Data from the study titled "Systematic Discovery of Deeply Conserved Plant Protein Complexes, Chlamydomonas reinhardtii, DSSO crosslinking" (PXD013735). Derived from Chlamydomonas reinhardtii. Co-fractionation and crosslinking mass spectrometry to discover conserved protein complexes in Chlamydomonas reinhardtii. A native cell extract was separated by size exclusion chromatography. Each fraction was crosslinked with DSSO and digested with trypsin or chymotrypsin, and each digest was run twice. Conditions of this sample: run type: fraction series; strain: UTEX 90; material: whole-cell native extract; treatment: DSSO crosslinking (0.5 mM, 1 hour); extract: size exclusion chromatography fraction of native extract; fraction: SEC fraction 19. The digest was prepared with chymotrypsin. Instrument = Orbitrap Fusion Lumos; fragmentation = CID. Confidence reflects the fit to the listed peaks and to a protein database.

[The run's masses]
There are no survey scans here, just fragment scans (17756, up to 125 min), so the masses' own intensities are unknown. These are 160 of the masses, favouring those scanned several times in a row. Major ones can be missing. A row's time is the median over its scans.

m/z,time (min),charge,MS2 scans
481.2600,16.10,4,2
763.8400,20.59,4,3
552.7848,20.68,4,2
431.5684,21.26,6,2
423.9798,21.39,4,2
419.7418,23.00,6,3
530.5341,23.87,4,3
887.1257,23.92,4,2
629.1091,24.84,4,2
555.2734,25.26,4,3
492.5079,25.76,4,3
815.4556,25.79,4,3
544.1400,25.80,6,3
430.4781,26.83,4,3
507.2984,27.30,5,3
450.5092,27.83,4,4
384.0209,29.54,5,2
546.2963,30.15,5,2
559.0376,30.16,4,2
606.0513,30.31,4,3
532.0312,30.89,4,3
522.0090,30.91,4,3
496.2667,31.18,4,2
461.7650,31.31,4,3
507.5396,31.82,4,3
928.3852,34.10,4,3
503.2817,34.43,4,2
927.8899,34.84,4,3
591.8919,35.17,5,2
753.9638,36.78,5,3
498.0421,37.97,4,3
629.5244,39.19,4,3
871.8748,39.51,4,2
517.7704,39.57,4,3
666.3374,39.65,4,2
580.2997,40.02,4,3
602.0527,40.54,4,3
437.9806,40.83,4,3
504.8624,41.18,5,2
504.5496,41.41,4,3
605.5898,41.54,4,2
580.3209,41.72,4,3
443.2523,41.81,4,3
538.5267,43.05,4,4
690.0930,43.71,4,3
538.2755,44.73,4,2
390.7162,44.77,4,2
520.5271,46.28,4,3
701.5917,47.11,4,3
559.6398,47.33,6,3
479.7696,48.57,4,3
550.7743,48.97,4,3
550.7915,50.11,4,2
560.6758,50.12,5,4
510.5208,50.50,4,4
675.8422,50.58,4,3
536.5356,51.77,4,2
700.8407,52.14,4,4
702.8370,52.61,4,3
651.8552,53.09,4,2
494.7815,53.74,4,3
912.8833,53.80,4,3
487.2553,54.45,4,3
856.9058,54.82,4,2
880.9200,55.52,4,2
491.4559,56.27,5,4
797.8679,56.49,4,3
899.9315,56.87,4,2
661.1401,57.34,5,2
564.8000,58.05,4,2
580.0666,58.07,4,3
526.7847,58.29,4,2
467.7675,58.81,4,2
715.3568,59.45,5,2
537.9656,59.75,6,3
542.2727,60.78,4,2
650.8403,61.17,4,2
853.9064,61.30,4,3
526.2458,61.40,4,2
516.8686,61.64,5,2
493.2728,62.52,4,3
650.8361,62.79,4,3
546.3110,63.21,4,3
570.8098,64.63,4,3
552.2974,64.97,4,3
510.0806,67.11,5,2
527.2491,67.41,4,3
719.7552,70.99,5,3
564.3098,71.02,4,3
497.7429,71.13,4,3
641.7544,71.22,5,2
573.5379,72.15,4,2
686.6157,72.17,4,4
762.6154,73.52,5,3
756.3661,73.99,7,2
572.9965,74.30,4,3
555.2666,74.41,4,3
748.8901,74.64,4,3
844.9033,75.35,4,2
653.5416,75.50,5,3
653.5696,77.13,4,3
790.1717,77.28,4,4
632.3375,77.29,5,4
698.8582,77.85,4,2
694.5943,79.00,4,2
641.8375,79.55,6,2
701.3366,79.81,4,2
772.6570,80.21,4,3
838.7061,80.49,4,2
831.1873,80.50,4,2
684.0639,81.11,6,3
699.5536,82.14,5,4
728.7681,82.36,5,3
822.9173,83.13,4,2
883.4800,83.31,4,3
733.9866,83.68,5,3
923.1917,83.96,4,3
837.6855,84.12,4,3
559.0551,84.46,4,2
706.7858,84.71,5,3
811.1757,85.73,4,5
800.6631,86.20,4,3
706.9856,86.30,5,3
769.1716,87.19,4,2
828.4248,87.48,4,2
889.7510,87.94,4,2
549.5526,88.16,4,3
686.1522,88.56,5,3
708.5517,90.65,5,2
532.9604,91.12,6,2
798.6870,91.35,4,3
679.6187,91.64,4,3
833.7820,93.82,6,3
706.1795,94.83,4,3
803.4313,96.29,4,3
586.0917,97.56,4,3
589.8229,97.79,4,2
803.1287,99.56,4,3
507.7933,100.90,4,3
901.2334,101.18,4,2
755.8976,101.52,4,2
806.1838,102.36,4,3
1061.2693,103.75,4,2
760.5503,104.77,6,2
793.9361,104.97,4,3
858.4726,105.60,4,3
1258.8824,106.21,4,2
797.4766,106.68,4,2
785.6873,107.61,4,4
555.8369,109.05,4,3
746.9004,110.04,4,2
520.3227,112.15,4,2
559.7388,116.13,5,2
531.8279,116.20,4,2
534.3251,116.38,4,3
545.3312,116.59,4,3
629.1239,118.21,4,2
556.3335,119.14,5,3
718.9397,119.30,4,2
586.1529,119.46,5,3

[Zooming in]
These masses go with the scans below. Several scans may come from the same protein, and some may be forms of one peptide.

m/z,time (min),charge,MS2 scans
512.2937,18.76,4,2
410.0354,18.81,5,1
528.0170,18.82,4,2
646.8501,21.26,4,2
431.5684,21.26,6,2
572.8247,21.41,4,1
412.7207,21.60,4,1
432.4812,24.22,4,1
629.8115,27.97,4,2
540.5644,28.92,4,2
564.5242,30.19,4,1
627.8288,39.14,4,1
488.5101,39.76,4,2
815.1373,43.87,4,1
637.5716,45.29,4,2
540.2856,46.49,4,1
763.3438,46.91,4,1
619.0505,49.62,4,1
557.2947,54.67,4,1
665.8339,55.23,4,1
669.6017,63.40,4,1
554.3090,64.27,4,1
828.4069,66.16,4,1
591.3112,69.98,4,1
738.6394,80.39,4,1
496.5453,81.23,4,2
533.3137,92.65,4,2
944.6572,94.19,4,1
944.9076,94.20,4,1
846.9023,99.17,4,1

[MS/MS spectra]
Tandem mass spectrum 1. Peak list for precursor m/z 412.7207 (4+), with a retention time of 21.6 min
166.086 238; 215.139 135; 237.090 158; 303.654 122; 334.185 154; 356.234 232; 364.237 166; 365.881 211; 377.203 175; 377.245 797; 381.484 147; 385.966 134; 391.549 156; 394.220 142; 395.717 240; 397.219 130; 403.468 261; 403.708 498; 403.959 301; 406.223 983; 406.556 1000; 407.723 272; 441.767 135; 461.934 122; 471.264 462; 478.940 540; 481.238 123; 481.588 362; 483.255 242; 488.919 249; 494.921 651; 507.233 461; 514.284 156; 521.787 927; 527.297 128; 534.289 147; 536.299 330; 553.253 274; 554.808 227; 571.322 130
Match: KFAPIREAEVNRAM(ox)
Confidence: tentative, 55%
Other possibilities: other, tentative, 45%
Source protein: Thiamine thiazole synthase, chloroplastic (THI1, A8J9T5), if the peptide is right
What each peak is: y_2 +AM(ox) 237.09, y_4 +NR 507.23, y_5^2+ +V 303.65, b_9^2+ 521.79, b_10^2+ +V 571.32, b_12^3+ +NR 471.26

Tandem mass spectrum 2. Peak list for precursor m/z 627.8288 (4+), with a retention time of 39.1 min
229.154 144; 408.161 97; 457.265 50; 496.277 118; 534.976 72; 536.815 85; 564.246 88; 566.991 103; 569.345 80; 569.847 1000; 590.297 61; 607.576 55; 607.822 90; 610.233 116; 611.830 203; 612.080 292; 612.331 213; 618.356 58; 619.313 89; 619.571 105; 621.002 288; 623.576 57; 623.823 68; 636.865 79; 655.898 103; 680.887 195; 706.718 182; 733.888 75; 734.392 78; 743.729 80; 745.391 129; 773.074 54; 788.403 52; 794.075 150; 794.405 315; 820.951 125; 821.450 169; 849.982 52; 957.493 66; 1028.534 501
Match: KM(ox)DPTTSETTKLVSIGDKGRSQL
Confidence: tentative, 45%
Other possibilities: other, tentative, 55%
Source protein: F-ATPase gamma subunit (CHLRE_15g635850v5, A0A2K3CWG2), if the peptide is right
What each peak is: y_12^2+ 636.87, y_15^3+ +TTK 534.98, y_20^3+ 706.72, y_22^3+ +M(ox)D 794.08, precursor-CH4SO^4+ 611.83, precursor-NH3^4+ 623.58, precursor-CH4SO^4+ 13C 612.08, precursor-CH4SO^4+ 13C2 612.33, precursor-NH3^4+ 13C 623.82, y_22^3+ 13C 794.41

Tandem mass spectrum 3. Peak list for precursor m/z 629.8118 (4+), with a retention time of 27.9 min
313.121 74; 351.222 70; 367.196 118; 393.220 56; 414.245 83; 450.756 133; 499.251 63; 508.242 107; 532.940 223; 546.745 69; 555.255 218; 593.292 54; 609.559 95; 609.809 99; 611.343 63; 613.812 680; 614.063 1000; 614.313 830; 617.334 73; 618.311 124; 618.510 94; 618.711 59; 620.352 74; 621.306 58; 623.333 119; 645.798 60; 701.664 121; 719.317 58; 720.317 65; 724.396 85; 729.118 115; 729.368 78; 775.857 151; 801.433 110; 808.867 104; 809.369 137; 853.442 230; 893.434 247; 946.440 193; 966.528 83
Match: RKEPNFKC(cam)DDM(ox)IIEAKKGSSF
Confidence: good, 90%
Source protein: 38 kDa ribosome-associated protein (Rap38, Q6Y682)
What each peak is: y_7 724.40, y_8 +E 853.44, y_9 +I 966.53, y_14^2+ 808.87, y_16^2+ +FK 946.44, y_18^3+ +PN 701.66, b_3 +RKE 414.25, b_7^2+ 450.76, b_10^2+ +C(cam)DD 645.80, b_11^2+ +M(ox) 719.32, b_12^2+ +I 775.86, y_5-NH3 508.24, precursor-CH4SO^4+ 613.81, precursor-CH4SO^4+ 13C 614.06, precursor-CH4SO^4+ 13C2 614.31, y_14^2+ 13C 809.37

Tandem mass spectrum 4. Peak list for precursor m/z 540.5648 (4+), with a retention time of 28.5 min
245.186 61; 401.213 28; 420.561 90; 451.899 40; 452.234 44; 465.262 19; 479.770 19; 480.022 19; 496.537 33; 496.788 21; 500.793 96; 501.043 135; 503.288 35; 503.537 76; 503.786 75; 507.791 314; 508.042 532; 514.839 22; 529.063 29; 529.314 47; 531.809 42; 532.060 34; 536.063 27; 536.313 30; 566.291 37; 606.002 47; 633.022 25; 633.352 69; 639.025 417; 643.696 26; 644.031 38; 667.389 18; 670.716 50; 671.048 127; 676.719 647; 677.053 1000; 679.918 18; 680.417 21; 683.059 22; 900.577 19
Match: KKRSDADKSDKTVKDLVLL
Confidence: good, 90%
Source protein: Histidine kinase/HSP90-like ATPase domain-containing protein (CHLRE_09g386750v5, A8J1U1)
What each peak is: y_2 +LL 245.19, y_8 900.58, y_9^2+ +K 514.84, y_12^2+ +KSD 679.92, b_7^2+ 401.21, b_8^2+ +K 465.26, b_10^2+ +SD 566.29, b_11^3+ +K 420.56, b_16^3+ 606.00, b_17^3+ +V 639.03, b_18^3+ +L 676.72, precursor-H2O^4+ 536.06, precursor-NH3^4+ 536.31, b_18^3+ 13C 677.05, y_12^2+ 13C 680.42

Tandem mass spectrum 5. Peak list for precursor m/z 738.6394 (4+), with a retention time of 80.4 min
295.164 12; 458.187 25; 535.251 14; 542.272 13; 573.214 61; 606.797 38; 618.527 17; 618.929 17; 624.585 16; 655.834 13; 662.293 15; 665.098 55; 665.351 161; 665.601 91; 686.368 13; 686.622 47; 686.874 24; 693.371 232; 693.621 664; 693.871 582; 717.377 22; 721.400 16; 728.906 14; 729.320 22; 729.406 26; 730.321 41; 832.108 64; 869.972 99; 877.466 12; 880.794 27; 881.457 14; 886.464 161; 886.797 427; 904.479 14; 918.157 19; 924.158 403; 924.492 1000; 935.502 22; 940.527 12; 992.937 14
Match: DINGREAVEVEPVLKGTKSTLEQYIY
Confidence: tentative, 60%
Other possibilities: other, tentative, 40%
Source protein: 38 kDa ribosome-associated protein (Rap38, Q6Y682), if the peptide is right
What each peak is: y_2 +IY 295.16, b_10^2+ 542.27, b_11^2+ +E 606.80, b_17^2+ 904.48, b_23^3+ 832.11, b_24^3+ +Y 886.46, b_25^3+ +I 924.16, b_24^3+ 13C 886.80, b_25^3+ 13C 924.49

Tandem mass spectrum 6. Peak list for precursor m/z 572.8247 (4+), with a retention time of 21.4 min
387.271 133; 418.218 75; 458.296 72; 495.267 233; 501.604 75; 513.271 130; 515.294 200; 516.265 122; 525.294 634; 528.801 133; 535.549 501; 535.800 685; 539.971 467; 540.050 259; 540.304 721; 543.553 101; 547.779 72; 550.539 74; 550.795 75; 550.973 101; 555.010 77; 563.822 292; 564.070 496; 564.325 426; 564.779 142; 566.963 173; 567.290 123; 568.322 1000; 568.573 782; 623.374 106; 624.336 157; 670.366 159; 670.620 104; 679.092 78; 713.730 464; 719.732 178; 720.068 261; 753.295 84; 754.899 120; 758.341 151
Match: ELKKRSDADKSDKTVKDLVL
Confidence: tentative, 45%
Other possibilities: other, tentative, 55%
Source protein: Histidine kinase/HSP90-like ATPase domain-containing protein (CHLRE_09g386750v5, A8J1U1), if the peptide is right
What each peak is: y_8^2+ 458.30, y_11^2+ +KSD 623.37, b_19^3+ 719.73, b_9-H2O^2+ 513.27, precursor-H2O^4+ 568.32, precursor-NH3^4+ 568.57, b_19^3+ 13C 720.07

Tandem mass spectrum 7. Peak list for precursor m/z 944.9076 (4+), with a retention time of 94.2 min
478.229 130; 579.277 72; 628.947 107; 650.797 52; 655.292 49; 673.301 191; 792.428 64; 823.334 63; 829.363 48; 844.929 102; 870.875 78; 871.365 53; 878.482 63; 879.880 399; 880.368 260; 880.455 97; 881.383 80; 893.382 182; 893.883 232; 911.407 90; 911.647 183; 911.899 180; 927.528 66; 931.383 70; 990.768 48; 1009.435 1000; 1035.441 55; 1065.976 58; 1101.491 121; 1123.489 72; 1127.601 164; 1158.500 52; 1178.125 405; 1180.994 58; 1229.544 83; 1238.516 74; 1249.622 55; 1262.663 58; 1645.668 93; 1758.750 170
Match: SIDEEVEEGLGAADDDLPPLEEDAAAGEGSRM(ox)EEVD picked at isotope +1
Confidence: good, 90%
Source protein: Histidine kinase/HSP90-like ATPase domain-containing protein (CHLRE_09g386750v5, A8J1U1)
What each peak is: y_19^2+ 1009.44, y_20^2+ +L 1065.98, y_21^2+ +D 1123.49, y_22^2+ +D 1180.99, y_23^2+ +D 1238.52, b_6 673.30, b_8 +EE 931.38, b_10 +GL 1101.49, b_12 +GA 1229.54, b_16 1645.67, b_17 +L 1758.75, b_6-H2O 655.29

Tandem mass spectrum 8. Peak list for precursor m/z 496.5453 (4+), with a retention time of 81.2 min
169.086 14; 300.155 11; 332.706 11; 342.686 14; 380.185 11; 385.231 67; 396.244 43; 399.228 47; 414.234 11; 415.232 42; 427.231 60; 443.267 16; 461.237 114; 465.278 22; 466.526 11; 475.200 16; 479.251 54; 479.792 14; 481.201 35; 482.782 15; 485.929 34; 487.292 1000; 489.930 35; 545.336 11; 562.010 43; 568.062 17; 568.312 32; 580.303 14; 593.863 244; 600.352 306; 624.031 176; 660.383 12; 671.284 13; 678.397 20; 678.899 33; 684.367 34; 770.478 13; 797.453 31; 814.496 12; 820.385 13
Match: LADDRILPSLPKLIGKSF
Confidence: good, 90%
Source protein: Ribosomal protein L1 (CHLRE_07g314100v5, A8I645)
What each peak is: y_6^2+ 332.71, y_10^2+ 545.34, y_11^2+ +P 593.86, y_11^3+ 396.24, y_15^3+ 562.01, y_16^3+ +D 600.35, y_17^3+ +A 624.03, b_3 +LAD 300.16, b_6 +DRI 684.37, b_6^2+ 342.69, b_7 +L 797.45, b_7^2+ 399.23, b_12^2+ 660.38

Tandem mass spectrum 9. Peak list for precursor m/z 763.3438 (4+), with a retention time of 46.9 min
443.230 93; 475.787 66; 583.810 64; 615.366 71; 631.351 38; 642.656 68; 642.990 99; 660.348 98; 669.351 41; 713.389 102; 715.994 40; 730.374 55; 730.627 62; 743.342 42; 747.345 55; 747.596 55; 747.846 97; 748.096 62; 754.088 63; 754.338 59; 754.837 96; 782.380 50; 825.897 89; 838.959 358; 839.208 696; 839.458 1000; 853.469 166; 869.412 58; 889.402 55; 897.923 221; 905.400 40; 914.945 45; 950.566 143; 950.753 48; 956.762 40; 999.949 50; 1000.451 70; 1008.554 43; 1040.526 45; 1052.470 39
Match: LGKTNM(ox)DEFGM(ox)GSSTENSSFKPTRNPW
Confidence: tentative, 60%
Other possibilities: other, tentative, 40%
Source protein: Glutamyl-tRNA(Gln) amidotransferase subunit A, chloroplastic/mitochondrial (GATA, A8IIN4), if the peptide is right
What each peak is: y_13^2+ 782.38, y_14^2+ +S 825.90, y_15^2+ +S 869.41, y_16^2+ +G 897.92, y_18^2+ +GM(ox) 999.95, y_19^3+ +F 715.99, b_8 905.40, b_9 +F 1052.47, y_16-NH3^2+ 889.40, precursor-CH4SO^4+ 747.35, precursor-CH4SO^4+ 13C 747.60, precursor-CH4SO^4+ 13C2 747.85, precursor-CH4SO^4+ 13C3 748.10, y_18^2+ 13C 1000.45

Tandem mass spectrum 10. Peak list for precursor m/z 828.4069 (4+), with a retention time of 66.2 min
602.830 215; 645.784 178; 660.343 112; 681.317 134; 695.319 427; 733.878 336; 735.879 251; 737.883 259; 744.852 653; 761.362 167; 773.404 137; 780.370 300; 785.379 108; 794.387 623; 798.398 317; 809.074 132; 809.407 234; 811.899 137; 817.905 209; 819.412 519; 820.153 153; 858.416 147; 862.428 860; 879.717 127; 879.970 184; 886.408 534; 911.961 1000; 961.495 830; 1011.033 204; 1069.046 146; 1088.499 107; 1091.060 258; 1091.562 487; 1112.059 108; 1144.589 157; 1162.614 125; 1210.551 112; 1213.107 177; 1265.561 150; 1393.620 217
Match: VVTAAHC(triox)GVTTSDVVVAGEFDQGSSSEKIQKL
Confidence: speculative, 35%
Other possibilities: other, fair, 65%
Source protein: Chymotrypsinogen A (P00766, Bos taurus), a common contaminant, if the peptide is right
What each peak is: y_11^2+ 602.83, y_12^2+ +D 660.34, y_13^2+ +F 733.88, y_14^2+ +E 798.40, y_16^2+ +AG 862.43, y_17^2+ +V 911.96, y_18^2+ +V 961.50, y_19^2+ +V 1011.03, y_21^2+ +SD 1112.06, y_23^2+ +TT 1213.11, y_23^3+ 809.07, b_9 886.41, b_11 +TT 1088.50, b_13^2+ +SD 645.78, b_14^2+ +V 695.32, b_15^2+ +V 744.85, b_16^2+ +V 794.39, b_18^2+ +AG 858.42, y_15-H2O^2+ 817.91, b_16-H2O^2+ 785.38, y_23^3+ 13C 809.41

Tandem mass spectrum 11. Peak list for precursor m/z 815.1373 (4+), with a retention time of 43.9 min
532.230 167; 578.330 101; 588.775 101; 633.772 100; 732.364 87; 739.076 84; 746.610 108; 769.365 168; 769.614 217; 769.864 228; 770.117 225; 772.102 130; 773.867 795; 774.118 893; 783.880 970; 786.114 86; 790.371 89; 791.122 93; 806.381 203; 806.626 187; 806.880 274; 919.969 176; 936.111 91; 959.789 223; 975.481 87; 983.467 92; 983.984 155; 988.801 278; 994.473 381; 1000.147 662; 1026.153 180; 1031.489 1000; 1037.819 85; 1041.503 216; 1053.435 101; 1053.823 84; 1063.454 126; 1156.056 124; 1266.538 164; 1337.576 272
Match: VC(cam)C(cam)TKEGLDLDESEEEKKRKEELASQF
Confidence: good, 90%
Source protein: Histidine kinase/HSP90-like ATPase domain-containing protein (CHLRE_09g386750v5, A8J1U1)
What each peak is: y_16^2+ 983.98, y_17^2+ +D 1041.50, y_18^3+ +L 732.36, y_25^3+ 1000.15, y_26^4+ +C(cam) 790.37, b_9 1063.45, b_9^2+ 532.23, b_10^2+ +L 588.78, b_23^3+ 936.11, b_24^3+ +A 959.79, b_25^3+ +S 988.80, b_26^3+ +Q 1031.49, y_16-NH3^2+ 975.48

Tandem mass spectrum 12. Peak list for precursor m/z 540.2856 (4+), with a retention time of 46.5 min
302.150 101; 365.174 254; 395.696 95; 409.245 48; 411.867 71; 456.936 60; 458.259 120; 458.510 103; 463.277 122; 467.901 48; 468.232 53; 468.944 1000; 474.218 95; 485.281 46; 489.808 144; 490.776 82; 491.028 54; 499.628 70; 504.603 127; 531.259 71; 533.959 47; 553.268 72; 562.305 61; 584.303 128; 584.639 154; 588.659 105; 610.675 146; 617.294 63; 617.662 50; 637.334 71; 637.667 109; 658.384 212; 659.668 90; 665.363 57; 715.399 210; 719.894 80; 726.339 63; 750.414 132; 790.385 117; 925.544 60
Match: RRWDDPAAHQPALQDRLL
Confidence: tentative, 60%
Other possibilities: other, tentative, 40%
Source protein: Methyltransferase domain-containing protein (CHLRE_01g051000v5, A8HNF0), if the peptide is right
What each peak is: y_8 925.54, y_8^2+ 463.28, y_13^2+ 715.40, b_5^2+ 365.17, b_9^2+ 553.27, b_10^2+ +Q 617.29, b_10^3+ 411.87, b_12^3+ +PA 467.90, b_12^3+ 13C 468.23

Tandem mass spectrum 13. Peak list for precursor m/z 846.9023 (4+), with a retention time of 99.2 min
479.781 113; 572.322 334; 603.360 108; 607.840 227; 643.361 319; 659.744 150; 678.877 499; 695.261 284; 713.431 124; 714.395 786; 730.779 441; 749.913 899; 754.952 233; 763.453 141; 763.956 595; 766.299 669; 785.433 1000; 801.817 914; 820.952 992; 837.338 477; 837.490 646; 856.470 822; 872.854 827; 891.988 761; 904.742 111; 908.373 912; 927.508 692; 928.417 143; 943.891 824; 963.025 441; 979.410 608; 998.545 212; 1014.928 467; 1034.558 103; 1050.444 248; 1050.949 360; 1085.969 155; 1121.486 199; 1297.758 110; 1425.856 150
Match: LEEDEEDEEEAAAAAAAAAAAAAAGAGAGRAPALRF
Confidence: good, 90%
Source protein: Uncharacterized protein (CHLRE_02g083050v5, A0A2K3E0R1)
What each peak is: y_5 603.36, y_9^2+ 479.78, y_12^2+ +GAG 572.32, y_13^2+ +A 607.84, y_14^2+ +A 643.36, y_15^2+ +A 678.88, y_16^2+ +A 714.40, y_17^2+ +A 749.91, y_18^2+ +A 785.43, y_19^2+ +A 820.95, y_20^2+ +A 856.47, y_21^2+ +A 891.99, y_22^2+ +A 927.51, y_23^2+ +A 963.03, y_24^2+ +A 998.55

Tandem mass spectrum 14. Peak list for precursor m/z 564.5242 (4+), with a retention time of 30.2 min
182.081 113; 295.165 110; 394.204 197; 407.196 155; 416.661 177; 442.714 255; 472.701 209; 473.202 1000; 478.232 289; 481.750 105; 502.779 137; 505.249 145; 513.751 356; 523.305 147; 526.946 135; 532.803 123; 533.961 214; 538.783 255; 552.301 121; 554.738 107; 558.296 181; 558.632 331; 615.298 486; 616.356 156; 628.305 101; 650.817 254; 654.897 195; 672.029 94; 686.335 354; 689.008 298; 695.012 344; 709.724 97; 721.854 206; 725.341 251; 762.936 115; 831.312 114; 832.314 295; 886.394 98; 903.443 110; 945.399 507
Match: ERAAGEGAAAAAPDGPAHLGHDTL
Confidence: tentative, 60%
Other possibilities: other, tentative, 40%
Source protein: homogentisate 1,2-dioxygenase (CHLRE_02g091200v5, A0A2K3E190), if the peptide is right
What each peak is: y_12^2+ 615.30, y_13^2+ +A 650.82, y_14^2+ +A 686.34, y_15^2+ +A 721.85, y_16^3+ +A 505.25, b_9^2+ 407.20, b_10^2+ +A 442.71, b_11^2+ +A 478.23, b_12^2+ +A 513.75

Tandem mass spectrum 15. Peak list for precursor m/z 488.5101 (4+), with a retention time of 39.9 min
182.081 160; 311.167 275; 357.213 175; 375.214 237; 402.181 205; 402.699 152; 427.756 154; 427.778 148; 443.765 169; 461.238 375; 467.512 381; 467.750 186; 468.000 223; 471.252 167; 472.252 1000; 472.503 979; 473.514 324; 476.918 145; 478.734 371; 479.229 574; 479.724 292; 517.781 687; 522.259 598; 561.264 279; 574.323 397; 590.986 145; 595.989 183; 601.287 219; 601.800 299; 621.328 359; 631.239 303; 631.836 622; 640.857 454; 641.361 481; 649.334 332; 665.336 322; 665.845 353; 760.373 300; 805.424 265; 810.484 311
Match: C(cam)RLMKDILGDKVEKVM(ox)
Confidence: firm, 99%
Source protein: Histidine kinase/HSP90-like ATPase domain-containing protein (CHLRE_09g386750v5, A8J1U1)
What each peak is: y_4 522.26, y_5 +V 621.33, y_5^2+ 311.17, y_6^2+ +K 375.21, y_8^2+ +GD 461.24, y_9^2+ +L 517.78, y_10^2+ +I 574.32, y_11^2+ +D 631.84, b_4 561.26, b_6^2+ +KD 402.70, b_10^2+ 601.80, b_11^2+ +K 665.85, b_15^3+ 595.99, KDI internal 357.21

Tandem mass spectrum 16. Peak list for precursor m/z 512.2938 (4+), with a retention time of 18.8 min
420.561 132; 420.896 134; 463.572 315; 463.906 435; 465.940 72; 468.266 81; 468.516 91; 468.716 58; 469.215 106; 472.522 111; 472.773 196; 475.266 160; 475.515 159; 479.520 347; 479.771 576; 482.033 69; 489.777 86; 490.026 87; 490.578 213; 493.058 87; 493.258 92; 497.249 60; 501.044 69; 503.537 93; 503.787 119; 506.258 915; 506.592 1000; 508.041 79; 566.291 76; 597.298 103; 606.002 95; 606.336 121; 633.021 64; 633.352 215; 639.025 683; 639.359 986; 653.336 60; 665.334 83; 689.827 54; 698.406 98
Compared with scan 4, the neutral mass is about 113.08 Da lighter. Shared peaks include that scan's b_10^2+, b_11^3+, b_16^3+ and b_17^3+.
Match: KKRSDADKSDKTVKDLVL
Confidence: tentative, 60%
Other possibilities: other, tentative, 40%
Source protein: Histidine kinase/HSP90-like ATPase domain-containing protein (CHLRE_09g386750v5, A8J1U1), if the peptide is right
What each peak is: b_10^2+ 566.29, b_11^3+ +K 420.56, b_16^3+ 606.00, b_17^3+ +V 639.03, precursor-NH3^4+ 508.04, b_11^3+ 13C 420.90, b_16^3+ 13C 606.34, b_17^3+ 13C 639.36

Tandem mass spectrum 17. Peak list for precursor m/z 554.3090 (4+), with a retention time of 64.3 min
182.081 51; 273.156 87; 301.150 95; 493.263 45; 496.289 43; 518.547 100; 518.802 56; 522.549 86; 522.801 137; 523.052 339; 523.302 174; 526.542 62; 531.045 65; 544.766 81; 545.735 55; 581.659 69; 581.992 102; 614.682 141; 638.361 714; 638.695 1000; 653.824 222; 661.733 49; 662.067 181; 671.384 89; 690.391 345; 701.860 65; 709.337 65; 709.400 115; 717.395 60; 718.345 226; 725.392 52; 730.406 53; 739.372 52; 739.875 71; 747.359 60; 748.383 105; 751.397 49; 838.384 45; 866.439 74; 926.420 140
Match: SGGVAVIKVGAATEAELEDRKL picked at isotope +1
Confidence: good, 90%
Source protein: RuBisCO large subunit-binding protein subunit alpha, chloroplastic (Q42694)
What each peak is: y_13^2+ 701.86, y_14^2+ +V 751.40, y_16^3+ +IK 581.66, y_17^3+ +V 614.68, y_18^3+ +A 638.36, y_19^3+ +V 671.38, y_20^3+ +G 690.39, y_21^3+ +G 709.40, b_4 301.15, a_4 273.16, y_16^3+ 13C 581.99, y_18^3+ 13C 638.70

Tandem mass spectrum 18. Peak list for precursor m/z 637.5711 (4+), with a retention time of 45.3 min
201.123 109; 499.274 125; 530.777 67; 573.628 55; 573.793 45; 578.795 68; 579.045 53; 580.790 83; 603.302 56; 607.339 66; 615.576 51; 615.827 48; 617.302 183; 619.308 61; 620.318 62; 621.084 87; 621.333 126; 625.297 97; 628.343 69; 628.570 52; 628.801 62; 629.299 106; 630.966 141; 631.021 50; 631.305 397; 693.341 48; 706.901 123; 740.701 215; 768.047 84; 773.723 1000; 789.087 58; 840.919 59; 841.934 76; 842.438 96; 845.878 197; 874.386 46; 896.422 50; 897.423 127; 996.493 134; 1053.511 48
Match: DIVARAQGGANAGHTIYDETGRKF
Confidence: tentative, 60%
Other possibilities: other, tentative, 40%
Source protein: Adenylosuccinate synthetase, chloroplastic (PURA, A8IW34), if the peptide is right
What each peak is: y_17^2+ 897.42, y_21^3+ 740.70, y_22^3+ +V 773.72, a_2 201.12

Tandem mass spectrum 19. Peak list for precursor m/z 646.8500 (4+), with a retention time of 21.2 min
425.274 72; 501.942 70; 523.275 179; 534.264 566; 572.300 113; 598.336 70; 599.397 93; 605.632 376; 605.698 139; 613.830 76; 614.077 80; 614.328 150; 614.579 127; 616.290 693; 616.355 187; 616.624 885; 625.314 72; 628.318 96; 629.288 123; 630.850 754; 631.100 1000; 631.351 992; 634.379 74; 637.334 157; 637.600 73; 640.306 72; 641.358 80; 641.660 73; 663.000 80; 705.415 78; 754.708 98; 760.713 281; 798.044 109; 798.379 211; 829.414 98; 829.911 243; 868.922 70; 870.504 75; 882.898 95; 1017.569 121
Match: SRKVKHIQGDRM(ox)DFPEVERKL
Confidence: tentative, 60%
Other possibilities: other, tentative, 40%
Source protein: 38 kDa ribosome-associated protein (Rap38, Q6Y682), if the peptide is right
What each peak is: y_7 870.50, y_8 +F 1017.57, b_5 599.40, b_7^2+ +HI 425.27, b_13^3+ 523.28, b_14^3+ +F 572.30, precursor-CH4SO^4+ 630.85, precursor-CH4SO^4+ 13C 631.10, precursor-CH4SO^4+ 13C2 631.35

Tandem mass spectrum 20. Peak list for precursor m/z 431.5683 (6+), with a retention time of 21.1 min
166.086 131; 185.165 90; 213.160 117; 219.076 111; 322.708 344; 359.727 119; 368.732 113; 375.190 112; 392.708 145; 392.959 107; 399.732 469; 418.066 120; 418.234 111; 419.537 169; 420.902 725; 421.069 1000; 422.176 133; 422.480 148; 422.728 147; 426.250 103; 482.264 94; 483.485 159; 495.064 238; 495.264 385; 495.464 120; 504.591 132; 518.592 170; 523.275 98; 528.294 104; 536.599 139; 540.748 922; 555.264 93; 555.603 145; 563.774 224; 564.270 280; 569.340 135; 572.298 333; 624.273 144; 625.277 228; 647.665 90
Match: SRKVKHIQGDRM(ox)DFPEVERKL
Confidence: good, 90%
Source protein: 38 kDa ribosome-associated protein (Rap38, Q6Y682)
What each peak is: y_5^2+ 322.71, y_13^3+ 536.60, b_6^2+ 368.73, b_13^3+ 523.28, b_14^3+ +F 572.30, b_16^3+ +PE 647.67, b_6-H2O^2+ 359.73, precursor-CH4SO^6+ 420.90, precursor-CH4SO^6+ 13C 421.07

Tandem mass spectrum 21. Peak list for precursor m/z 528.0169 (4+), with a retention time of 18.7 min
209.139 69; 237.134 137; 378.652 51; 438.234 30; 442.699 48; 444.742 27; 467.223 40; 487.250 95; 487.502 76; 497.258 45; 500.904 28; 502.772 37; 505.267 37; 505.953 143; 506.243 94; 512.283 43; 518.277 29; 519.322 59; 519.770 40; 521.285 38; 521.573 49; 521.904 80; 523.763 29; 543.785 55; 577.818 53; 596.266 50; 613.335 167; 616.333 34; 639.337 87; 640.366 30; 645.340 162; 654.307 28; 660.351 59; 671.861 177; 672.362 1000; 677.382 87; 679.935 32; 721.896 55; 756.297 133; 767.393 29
Match: SKRRVSPEDVAKC(cam)EERY
Confidence: good, 90%
Source protein: S1 motif domain-containing protein (CHLRE_12g490000v5, A0A2K3D261)
What each peak is: y_3 +ERY 467.22, y_4 +E 596.27, y_5 +C(cam) 756.30, y_5^2+ 378.65, y_6^2+ +K 442.70, b_10^2+ 577.82, b_11^2+ +A 613.34, b_12^2+ +K 677.38, b_13^3+ +C(cam) 505.27, b_9-NH3^2+ 519.77, precursor-NH3^4+ 523.76

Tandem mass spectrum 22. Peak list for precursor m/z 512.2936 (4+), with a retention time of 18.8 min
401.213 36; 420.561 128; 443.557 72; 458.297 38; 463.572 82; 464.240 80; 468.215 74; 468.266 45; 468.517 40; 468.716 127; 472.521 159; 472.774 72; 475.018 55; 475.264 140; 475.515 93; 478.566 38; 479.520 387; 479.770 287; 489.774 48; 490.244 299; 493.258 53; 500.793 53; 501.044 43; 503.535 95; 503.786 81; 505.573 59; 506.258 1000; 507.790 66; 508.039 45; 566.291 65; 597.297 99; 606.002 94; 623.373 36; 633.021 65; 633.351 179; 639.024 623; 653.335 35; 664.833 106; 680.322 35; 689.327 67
Compared with scan 4, this peptide measures about 113.08 Da lighter. The peaks in common include scan 4's b_7^2+, b_10^2+, b_11^3+, b_16^3+ and b_17^3+. Moved by the same mass, divided by the ion's charge: that scan's y_9^2+ to 458.30 (y_8^2+ here), y_12^2+ to 623.37 (y_11^2+ here).
Match: KKRSDADKSDKTVKDLVL
Confidence: good, 90%
Source protein: Histidine kinase/HSP90-like ATPase domain-containing protein (CHLRE_09g386750v5, A8J1U1)
What each peak is: y_8^2+ 458.30, y_11^2+ +KSD 623.37, b_7^2+ 401.21, b_10^2+ +KSD 566.29, b_11^3+ +K 420.56, b_16^3+ 606.00, b_17^3+ +V 639.02, precursor-H2O^4+ 507.79, precursor-NH3^4+ 508.04

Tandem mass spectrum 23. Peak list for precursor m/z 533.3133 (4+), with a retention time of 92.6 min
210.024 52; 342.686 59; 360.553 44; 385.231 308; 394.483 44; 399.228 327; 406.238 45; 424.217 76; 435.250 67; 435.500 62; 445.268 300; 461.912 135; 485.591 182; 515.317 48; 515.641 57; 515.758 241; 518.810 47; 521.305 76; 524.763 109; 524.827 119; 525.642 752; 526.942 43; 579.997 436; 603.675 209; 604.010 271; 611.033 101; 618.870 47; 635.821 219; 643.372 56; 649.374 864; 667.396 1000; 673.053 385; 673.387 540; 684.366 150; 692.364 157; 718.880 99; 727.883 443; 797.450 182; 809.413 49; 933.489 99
Relative to scan 8, the neutral mass is about 147.07 Da heavier. The peaks in common include that scan's b_6, b_6^2+, b_7 and b_7^2+. Moved by the same mass, divided by the ion's charge: scan 8's y_6^2+ to 406.24 (y_7^2+ here), y_10^2+ to 618.87 (y_11^2+ here), y_11^2+ to 667.40 (y_12^2+ here), y_11^3+ to 445.27 (y_12^3+ here), y_15^3+ to 611.03 (y_16^3+ here).
Match: LADDRILPSLPKLIGKSFF
Confidence: good, 90%
Source protein: Ribosomal protein L1 (CHLRE_07g314100v5, A8I645)
What each peak is: y_7^2+ 406.24, y_9^2+ +PK 518.81, y_11^2+ +SL 618.87, y_12^2+ +P 667.40, y_12^3+ 445.27, y_16^3+ 611.03, y_17^3+ +D 649.37, y_18^3+ +A 673.05, b_6 684.37, b_6^2+ 342.69, b_7 +L 797.45, b_7^2+ 399.23, y_18^3+ 13C 673.39

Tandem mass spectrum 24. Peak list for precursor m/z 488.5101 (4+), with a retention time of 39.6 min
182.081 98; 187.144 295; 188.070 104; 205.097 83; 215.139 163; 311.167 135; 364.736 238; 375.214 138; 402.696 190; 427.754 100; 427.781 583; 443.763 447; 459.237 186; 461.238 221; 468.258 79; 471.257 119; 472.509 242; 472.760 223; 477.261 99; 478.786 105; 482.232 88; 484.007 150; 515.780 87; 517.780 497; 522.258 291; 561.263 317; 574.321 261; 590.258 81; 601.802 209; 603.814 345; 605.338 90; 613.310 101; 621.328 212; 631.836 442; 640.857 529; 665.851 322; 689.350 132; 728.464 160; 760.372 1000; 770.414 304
The same precursor as scan 15 and at about the same time. Shared peaks include scan 15's y_4, y_5, y_5^2+, y_6^2+, y_8^2+, y_9^2+, y_10^2+ and y_11^2+.
Match: C(cam)RLMKDILGDKVEKVM(ox)
Confidence: firm, 99%
Source protein: Histidine kinase/HSP90-like ATPase domain-containing protein (CHLRE_09g386750v5, A8J1U1)
What each peak is: y_4 522.26, y_5 +V 621.33, y_5^2+ 311.17, y_6^2+ +K 375.21, y_8^2+ +GD 461.24, y_9^2+ +L 517.78, y_10^2+ +I 574.32, y_11^2+ +D 631.84, b_4 561.26, b_5 +K 689.35, b_6^2+ +D 402.70, b_7^2+ +I 459.24, b_8^2+ +L 515.78, b_10^2+ +GD 601.80, b_11^2+ +K 665.85, b_12^3+ +V 477.26, precursor-CH4SO^4+ 472.51, precursor-H2O^4+ 484.01, precursor-CH4SO^4+ 13C 472.76

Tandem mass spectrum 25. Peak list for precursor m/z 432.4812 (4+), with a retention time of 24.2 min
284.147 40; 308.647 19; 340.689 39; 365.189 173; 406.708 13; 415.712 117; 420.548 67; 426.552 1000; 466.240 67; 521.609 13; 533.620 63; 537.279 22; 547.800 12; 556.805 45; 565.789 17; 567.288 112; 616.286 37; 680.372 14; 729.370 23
Match: WALAGHRPTGLSAVSGF
Confidence: tentative, 45%
Other possibilities: SAGKGRPAATTAPASLEAA, speculative, 5%; other, tentative, 50%
Source protein: DNA-directed DNA polymerase (CHLRE_17g736150v5, A0A2K3CRE2), if the peptide is right
What each peak is, assuming the first: y_6 567.29, y_7 +L 680.37

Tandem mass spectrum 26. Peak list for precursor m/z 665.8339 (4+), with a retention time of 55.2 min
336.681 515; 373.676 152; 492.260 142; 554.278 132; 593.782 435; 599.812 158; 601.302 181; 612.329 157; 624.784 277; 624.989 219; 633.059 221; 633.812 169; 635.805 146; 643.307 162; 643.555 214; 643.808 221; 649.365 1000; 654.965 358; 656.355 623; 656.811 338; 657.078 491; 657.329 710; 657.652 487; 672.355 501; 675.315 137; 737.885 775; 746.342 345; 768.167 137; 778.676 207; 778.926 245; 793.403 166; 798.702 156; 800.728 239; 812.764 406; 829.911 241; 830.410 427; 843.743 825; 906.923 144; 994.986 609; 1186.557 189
Match: ERERAEGISAVLYPNDSTPEGKEL
Confidence: good, 90%
Source protein: Alpha-1,4 glucan phosphorylase (PHOA, Q2VA40)
What each peak is: y_6 672.36, y_6^2+ 336.68, y_11 1186.56, y_11^2+ 593.78, y_12^2+ +Y 675.32, b_11^2+ 599.81, b_12^2+ +L 656.36, b_13^2+ +Y 737.89, b_13^3+ 492.26, b_18^2+ 994.99, b_22^3+ 800.73, b_23^3+ +E 843.74

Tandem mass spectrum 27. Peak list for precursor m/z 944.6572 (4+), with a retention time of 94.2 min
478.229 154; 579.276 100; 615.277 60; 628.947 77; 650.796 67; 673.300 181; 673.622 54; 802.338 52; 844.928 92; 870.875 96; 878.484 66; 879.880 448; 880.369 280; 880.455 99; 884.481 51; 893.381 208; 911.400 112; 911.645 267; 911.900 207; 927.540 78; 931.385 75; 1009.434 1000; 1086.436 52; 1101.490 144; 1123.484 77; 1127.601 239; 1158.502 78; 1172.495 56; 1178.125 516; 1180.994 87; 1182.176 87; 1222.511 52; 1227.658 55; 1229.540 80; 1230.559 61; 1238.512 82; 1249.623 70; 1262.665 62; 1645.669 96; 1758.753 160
Match: SIDEEVEEGLGAADDDLPPLEEDAAAGEGSRM(ox)EEVD
Confidence: good, 90%
Source protein: Histidine kinase/HSP90-like ATPase domain-containing protein (CHLRE_09g386750v5, A8J1U1)
What each peak is: y_19^2+ 1009.43, y_21^2+ +DL 1123.48, y_22^2+ +D 1180.99, y_23^2+ +D 1238.51, b_6 673.30, b_7 +E 802.34, b_8 +E 931.39, b_10 +GL 1101.49, b_11 +G 1158.50, b_12 +A 1229.54, b_16 1645.67, b_17 +L 1758.75, y_22-NH3^2+ 1172.50

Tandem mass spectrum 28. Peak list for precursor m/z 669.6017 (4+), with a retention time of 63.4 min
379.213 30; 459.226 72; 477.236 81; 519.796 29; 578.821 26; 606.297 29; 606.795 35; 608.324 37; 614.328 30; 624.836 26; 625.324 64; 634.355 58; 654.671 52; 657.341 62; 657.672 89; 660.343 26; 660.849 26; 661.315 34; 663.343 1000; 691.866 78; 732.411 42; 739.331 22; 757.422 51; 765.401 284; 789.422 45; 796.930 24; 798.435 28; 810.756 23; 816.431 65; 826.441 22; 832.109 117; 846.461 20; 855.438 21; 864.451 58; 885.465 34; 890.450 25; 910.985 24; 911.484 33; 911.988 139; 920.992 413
Match: DINGREAVEVEPVLKGTKSTLEQY
Confidence: good, 90%
Source protein: 38 kDa ribosome-associated protein (Rap38, Q6Y682)
What each peak is: y_13^2+ 732.41, y_14^2+ +E 796.93, y_15^2+ +V 846.46, y_16^2+ +E 910.99, y_22^3+ 816.43, b_8 855.44, b_11^2+ +EVE 606.80, b_22^3+ 789.42, b_23^3+ +Q 832.11, b_7-NH3 739.33, y_16^2+ 13C 911.48

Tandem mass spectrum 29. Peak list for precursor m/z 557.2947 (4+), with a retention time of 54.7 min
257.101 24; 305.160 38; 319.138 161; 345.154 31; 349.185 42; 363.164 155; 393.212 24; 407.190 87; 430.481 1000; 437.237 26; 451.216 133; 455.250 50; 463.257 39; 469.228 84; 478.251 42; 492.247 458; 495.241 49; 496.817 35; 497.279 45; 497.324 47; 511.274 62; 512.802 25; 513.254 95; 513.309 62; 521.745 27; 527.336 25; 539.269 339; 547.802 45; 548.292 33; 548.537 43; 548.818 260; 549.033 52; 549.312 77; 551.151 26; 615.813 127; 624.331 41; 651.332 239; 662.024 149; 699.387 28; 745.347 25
Match: NQIKVNDLASSPAERERLW
Confidence: tentative, 60%
Other possibilities: other, tentative, 40%
Source protein: non-specific serine/threonine protein kinase (CHLRE_01g040200v5, A0A2K3E7B5), if the peptide is right
What each peak is: y_10^2+ 615.81, y_11^2+ +A 651.33, y_16^3+ 624.33, y_17^3+ +I 662.02, b_8^2+ 463.26

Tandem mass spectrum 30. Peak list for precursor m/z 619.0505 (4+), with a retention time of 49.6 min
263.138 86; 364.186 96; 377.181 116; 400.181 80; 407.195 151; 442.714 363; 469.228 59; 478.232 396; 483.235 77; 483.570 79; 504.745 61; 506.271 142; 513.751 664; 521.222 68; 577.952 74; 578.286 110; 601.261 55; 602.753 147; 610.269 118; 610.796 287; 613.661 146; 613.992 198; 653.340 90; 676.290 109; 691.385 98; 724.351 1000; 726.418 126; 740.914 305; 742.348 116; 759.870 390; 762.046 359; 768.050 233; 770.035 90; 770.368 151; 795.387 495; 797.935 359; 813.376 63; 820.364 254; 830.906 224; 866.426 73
Match: ERAAGEGAAAAAPDGPAHLGHDTLAF
Confidence: tentative, 60%
Other possibilities: other, tentative, 40%
Source protein: homogentisate 1,2-dioxygenase (CHLRE_02g091200v5, A0A2K3E190), if the peptide is right
What each peak is: y_14^2+ 724.35, y_14^3+ 483.24, y_15^2+ +A 759.87, y_16^2+ +A 795.39, y_17^2+ +A 830.91, y_18^2+ +A 866.43, y_18^3+ 577.95, b_8 742.35, b_9 +A 813.38, b_9^2+ 407.20, b_10^2+ +A 442.71, b_11^2+ +A 478.23, b_12^2+ +A 513.75, b_25^3+ 770.04, b_11-H2O^2+ 469.23, b_12-H2O^2+ 504.75, y_14^3+ 13C 483.57, y_18^3+ 13C 578.29, b_25^3+ 13C 770.37

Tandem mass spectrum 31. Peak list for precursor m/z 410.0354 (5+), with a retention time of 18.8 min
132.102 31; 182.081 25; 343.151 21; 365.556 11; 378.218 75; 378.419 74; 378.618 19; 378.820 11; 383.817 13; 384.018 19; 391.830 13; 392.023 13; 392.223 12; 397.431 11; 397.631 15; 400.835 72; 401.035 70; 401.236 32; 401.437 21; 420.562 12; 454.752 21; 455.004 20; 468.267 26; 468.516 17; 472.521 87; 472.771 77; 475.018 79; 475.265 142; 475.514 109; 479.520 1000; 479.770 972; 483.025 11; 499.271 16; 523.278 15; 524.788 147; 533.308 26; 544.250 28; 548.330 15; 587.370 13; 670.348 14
Match: KKRSDADKSDKTVKDLVL
Confidence: tentative, 60%
Other possibilities: other, tentative, 40%
Source protein: Histidine kinase/HSP90-like ATPase domain-containing protein (CHLRE_09g386750v5, A8J1U1), if the peptide is right
What each peak is: y_1 +L 132.10, y_5 587.37, b_11^3+ 420.56

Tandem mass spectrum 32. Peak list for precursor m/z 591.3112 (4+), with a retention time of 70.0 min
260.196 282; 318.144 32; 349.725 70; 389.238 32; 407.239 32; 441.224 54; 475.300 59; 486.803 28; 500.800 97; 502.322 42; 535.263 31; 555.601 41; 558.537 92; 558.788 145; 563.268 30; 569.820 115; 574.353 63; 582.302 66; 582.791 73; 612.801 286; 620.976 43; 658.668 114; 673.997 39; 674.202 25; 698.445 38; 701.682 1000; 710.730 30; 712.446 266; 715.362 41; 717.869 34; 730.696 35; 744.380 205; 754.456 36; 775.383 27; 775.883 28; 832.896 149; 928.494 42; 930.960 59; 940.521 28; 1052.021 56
Match: REERINPDDVPLDDPVLEKL
Confidence: firm, 99%
Source protein: Uncharacterized protein (CHLRE_06g308850v5, A0A2K3DRI2)
What each peak is: y_2 +KL 260.20, y_3 +E 389.24, y_4 +L 502.32, y_6 +PV 698.45, y_6^2+ 349.73, y_7^2+ +D 407.24, y_8 +D 928.49, y_10^2+ +PL 569.82, b_9^2+ 563.27, b_10^2+ +V 612.80, b_11^3+ +P 441.22, b_12^2+ +L 717.87, b_13^2+ +D 775.38, b_14^2+ +D 832.90, b_14^3+ 555.60, b_16^2+ +PV 930.96, b_16^3+ 620.98, b_17^3+ +L 658.67, b_18^2+ +E 1052.02, b_18^3+ 701.68, b_19^3+ +K 744.38, b_13^2+ 13C 775.88

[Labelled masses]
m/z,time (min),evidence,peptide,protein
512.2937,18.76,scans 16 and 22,KKRSDADKSDKTVKDLVL,Histidine kinase/HSP90-like ATPase domain-containing protein (A8J1U1)
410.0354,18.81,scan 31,KKRSDADKSDKTVKDLVL (uncertain),"Histidine kinase/HSP90-like ATPase domain-containing protein (A8J1U1), if the peptide is right"
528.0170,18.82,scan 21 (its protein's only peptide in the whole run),SKRRVSPEDVAKC(cam)EERY,S1 motif domain-containing protein (A0A2K3D261) (rests on one peptide)
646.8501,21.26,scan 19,SRKVKHIQGDRM(ox)DFPEVERKL (uncertain),"Rap38, if the peptide is right"
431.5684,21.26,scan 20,SRKVKHIQGDRM(ox)DFPEVERKL,Rap38
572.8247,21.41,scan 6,ELKKRSDADKSDKTVKDLVL (only a guess),"Histidine kinase/HSP90-like ATPase domain-containing protein (A8J1U1), if the peptide is right"
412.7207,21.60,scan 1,KFAPIREAEVNRAM(ox) (uncertain),"THI1, if the peptide is right"
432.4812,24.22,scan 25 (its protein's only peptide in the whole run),WALAGHRPTGLSAVSGF (only a guess),"DNA-directed DNA polymerase (A0A2K3CRE2), if the peptide is right (rests on one peptide)"
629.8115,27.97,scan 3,RKEPNFKC(cam)DDM(ox)IIEAKKGSSF,Rap38
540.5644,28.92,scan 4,KKRSDADKSDKTVKDLVLL,Histidine kinase/HSP90-like ATPase domain-containing protein (A8J1U1)
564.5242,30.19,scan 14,ERAAGEGAAAAAPDGPAHLGHDTL (uncertain),"homogentisate 1,2-dioxygenase (A0A2K3E190), if the peptide is right"
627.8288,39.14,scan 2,KM(ox)DPTTSETTKLVSIGDKGRSQL (only a guess),"F-ATPase gamma subunit (A0A2K3CWG2), if the peptide is right"
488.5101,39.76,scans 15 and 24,C(cam)RLMKDILGDKVEKVM(ox),Histidine kinase/HSP90-like ATPase domain-containing protein (A8J1U1)
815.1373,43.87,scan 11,VC(cam)C(cam)TKEGLDLDESEEEKKRKEELASQF,Histidine kinase/HSP90-like ATPase domain-containing protein (A8J1U1)
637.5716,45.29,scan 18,DIVARAQGGANAGHTIYDETGRKF (uncertain),"PURA, if the peptide is right"
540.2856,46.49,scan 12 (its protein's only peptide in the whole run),RRWDDPAAHQPALQDRLL (uncertain),"Methyltransferase domain-containing protein (A8HNF0), if the peptide is right (rests on one peptide)"
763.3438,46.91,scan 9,LGKTNM(ox)DEFGM(ox)GSSTENSSFKPTRNPW (uncertain),"GATA, if the peptide is right"
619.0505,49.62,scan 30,ERAAGEGAAAAAPDGPAHLGHDTLAF (uncertain),"homogentisate 1,2-dioxygenase (A0A2K3E190), if the peptide is right"
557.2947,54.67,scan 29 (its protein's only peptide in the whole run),NQIKVNDLASSPAERERLW (uncertain),"non-specific serine/threonine protein kinase (A0A2K3E7B5), if the peptide is right (rests on one peptide)"
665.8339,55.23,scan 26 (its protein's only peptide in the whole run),ERERAEGISAVLYPNDSTPEGKEL,PHOA (rests on one peptide)
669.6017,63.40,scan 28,DINGREAVEVEPVLKGTKSTLEQY,Rap38
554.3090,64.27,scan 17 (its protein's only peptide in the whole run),SGGVAVIKVGAATEAELEDRKL picked at isotope +1,"RuBisCO large subunit-binding protein subunit alpha, chloroplastic (Q42694) (rests on one peptide)"
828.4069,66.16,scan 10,VVTAAHC(triox)GVTTSDVVVAGEFDQGSSSEKIQKL (only a guess),"Chymotrypsinogen A (P00766) of Bos taurus, a contaminant, if the peptide is right"
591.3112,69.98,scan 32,REERINPDDVPLDDPVLEKL,Uncharacterized protein (A0A2K3DRI2)
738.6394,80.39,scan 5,DINGREAVEVEPVLKGTKSTLEQYIY (uncertain),"Rap38, if the peptide is right"
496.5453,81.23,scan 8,LADDRILPSLPKLIGKSF,Ribosomal protein L1 (A8I645)
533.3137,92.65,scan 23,LADDRILPSLPKLIGKSFF,Ribosomal protein L1 (A8I645)
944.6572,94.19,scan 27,SIDEEVEEGLGAADDDLPPLEEDAAAGEGSRM(ox)EEVD,Histidine kinase/HSP90-like ATPase domain-containing protein (A8J1U1)
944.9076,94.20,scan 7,SIDEEVEEGLGAADDDLPPLEEDAAAGEGSRM(ox)EEVD picked at isotope +1,Histidine kinase/HSP90-like ATPase domain-containing protein (A8J1U1)
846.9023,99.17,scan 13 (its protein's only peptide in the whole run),LEEDEEDEEEAAAAAAAAAAAAAAGAGAGRAPALRF,Uncharacterized protein (A0A2K3E0R1) (rests on one peptide)

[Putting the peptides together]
- Scans 3, 20 and 28: 3 peptides of 38 kDa ribosome-associated protein (Rap38, Q6Y682). These scans cover residues 111-131, 141-164 and 365-385 of its 401 residues. Scans 5 and 19 may belong here too.
- Scans 4, 7, 11, 15, 22, 24 and 27: 5 peptides of Histidine kinase/HSP90-like ATPase domain-containing protein (CHLRE_09g386750v5, A8J1U1). These scans cover residues 515-541, 545-560, 620-638 and 670-705 of its 705 residues. Scans 6, 16 and 31 may belong here too.
- Scans 8 and 23: 2 peptides of Ribosomal protein L1 (CHLRE_07g314100v5, A8I645). These scans cover residues 155-173 of its 286 residues.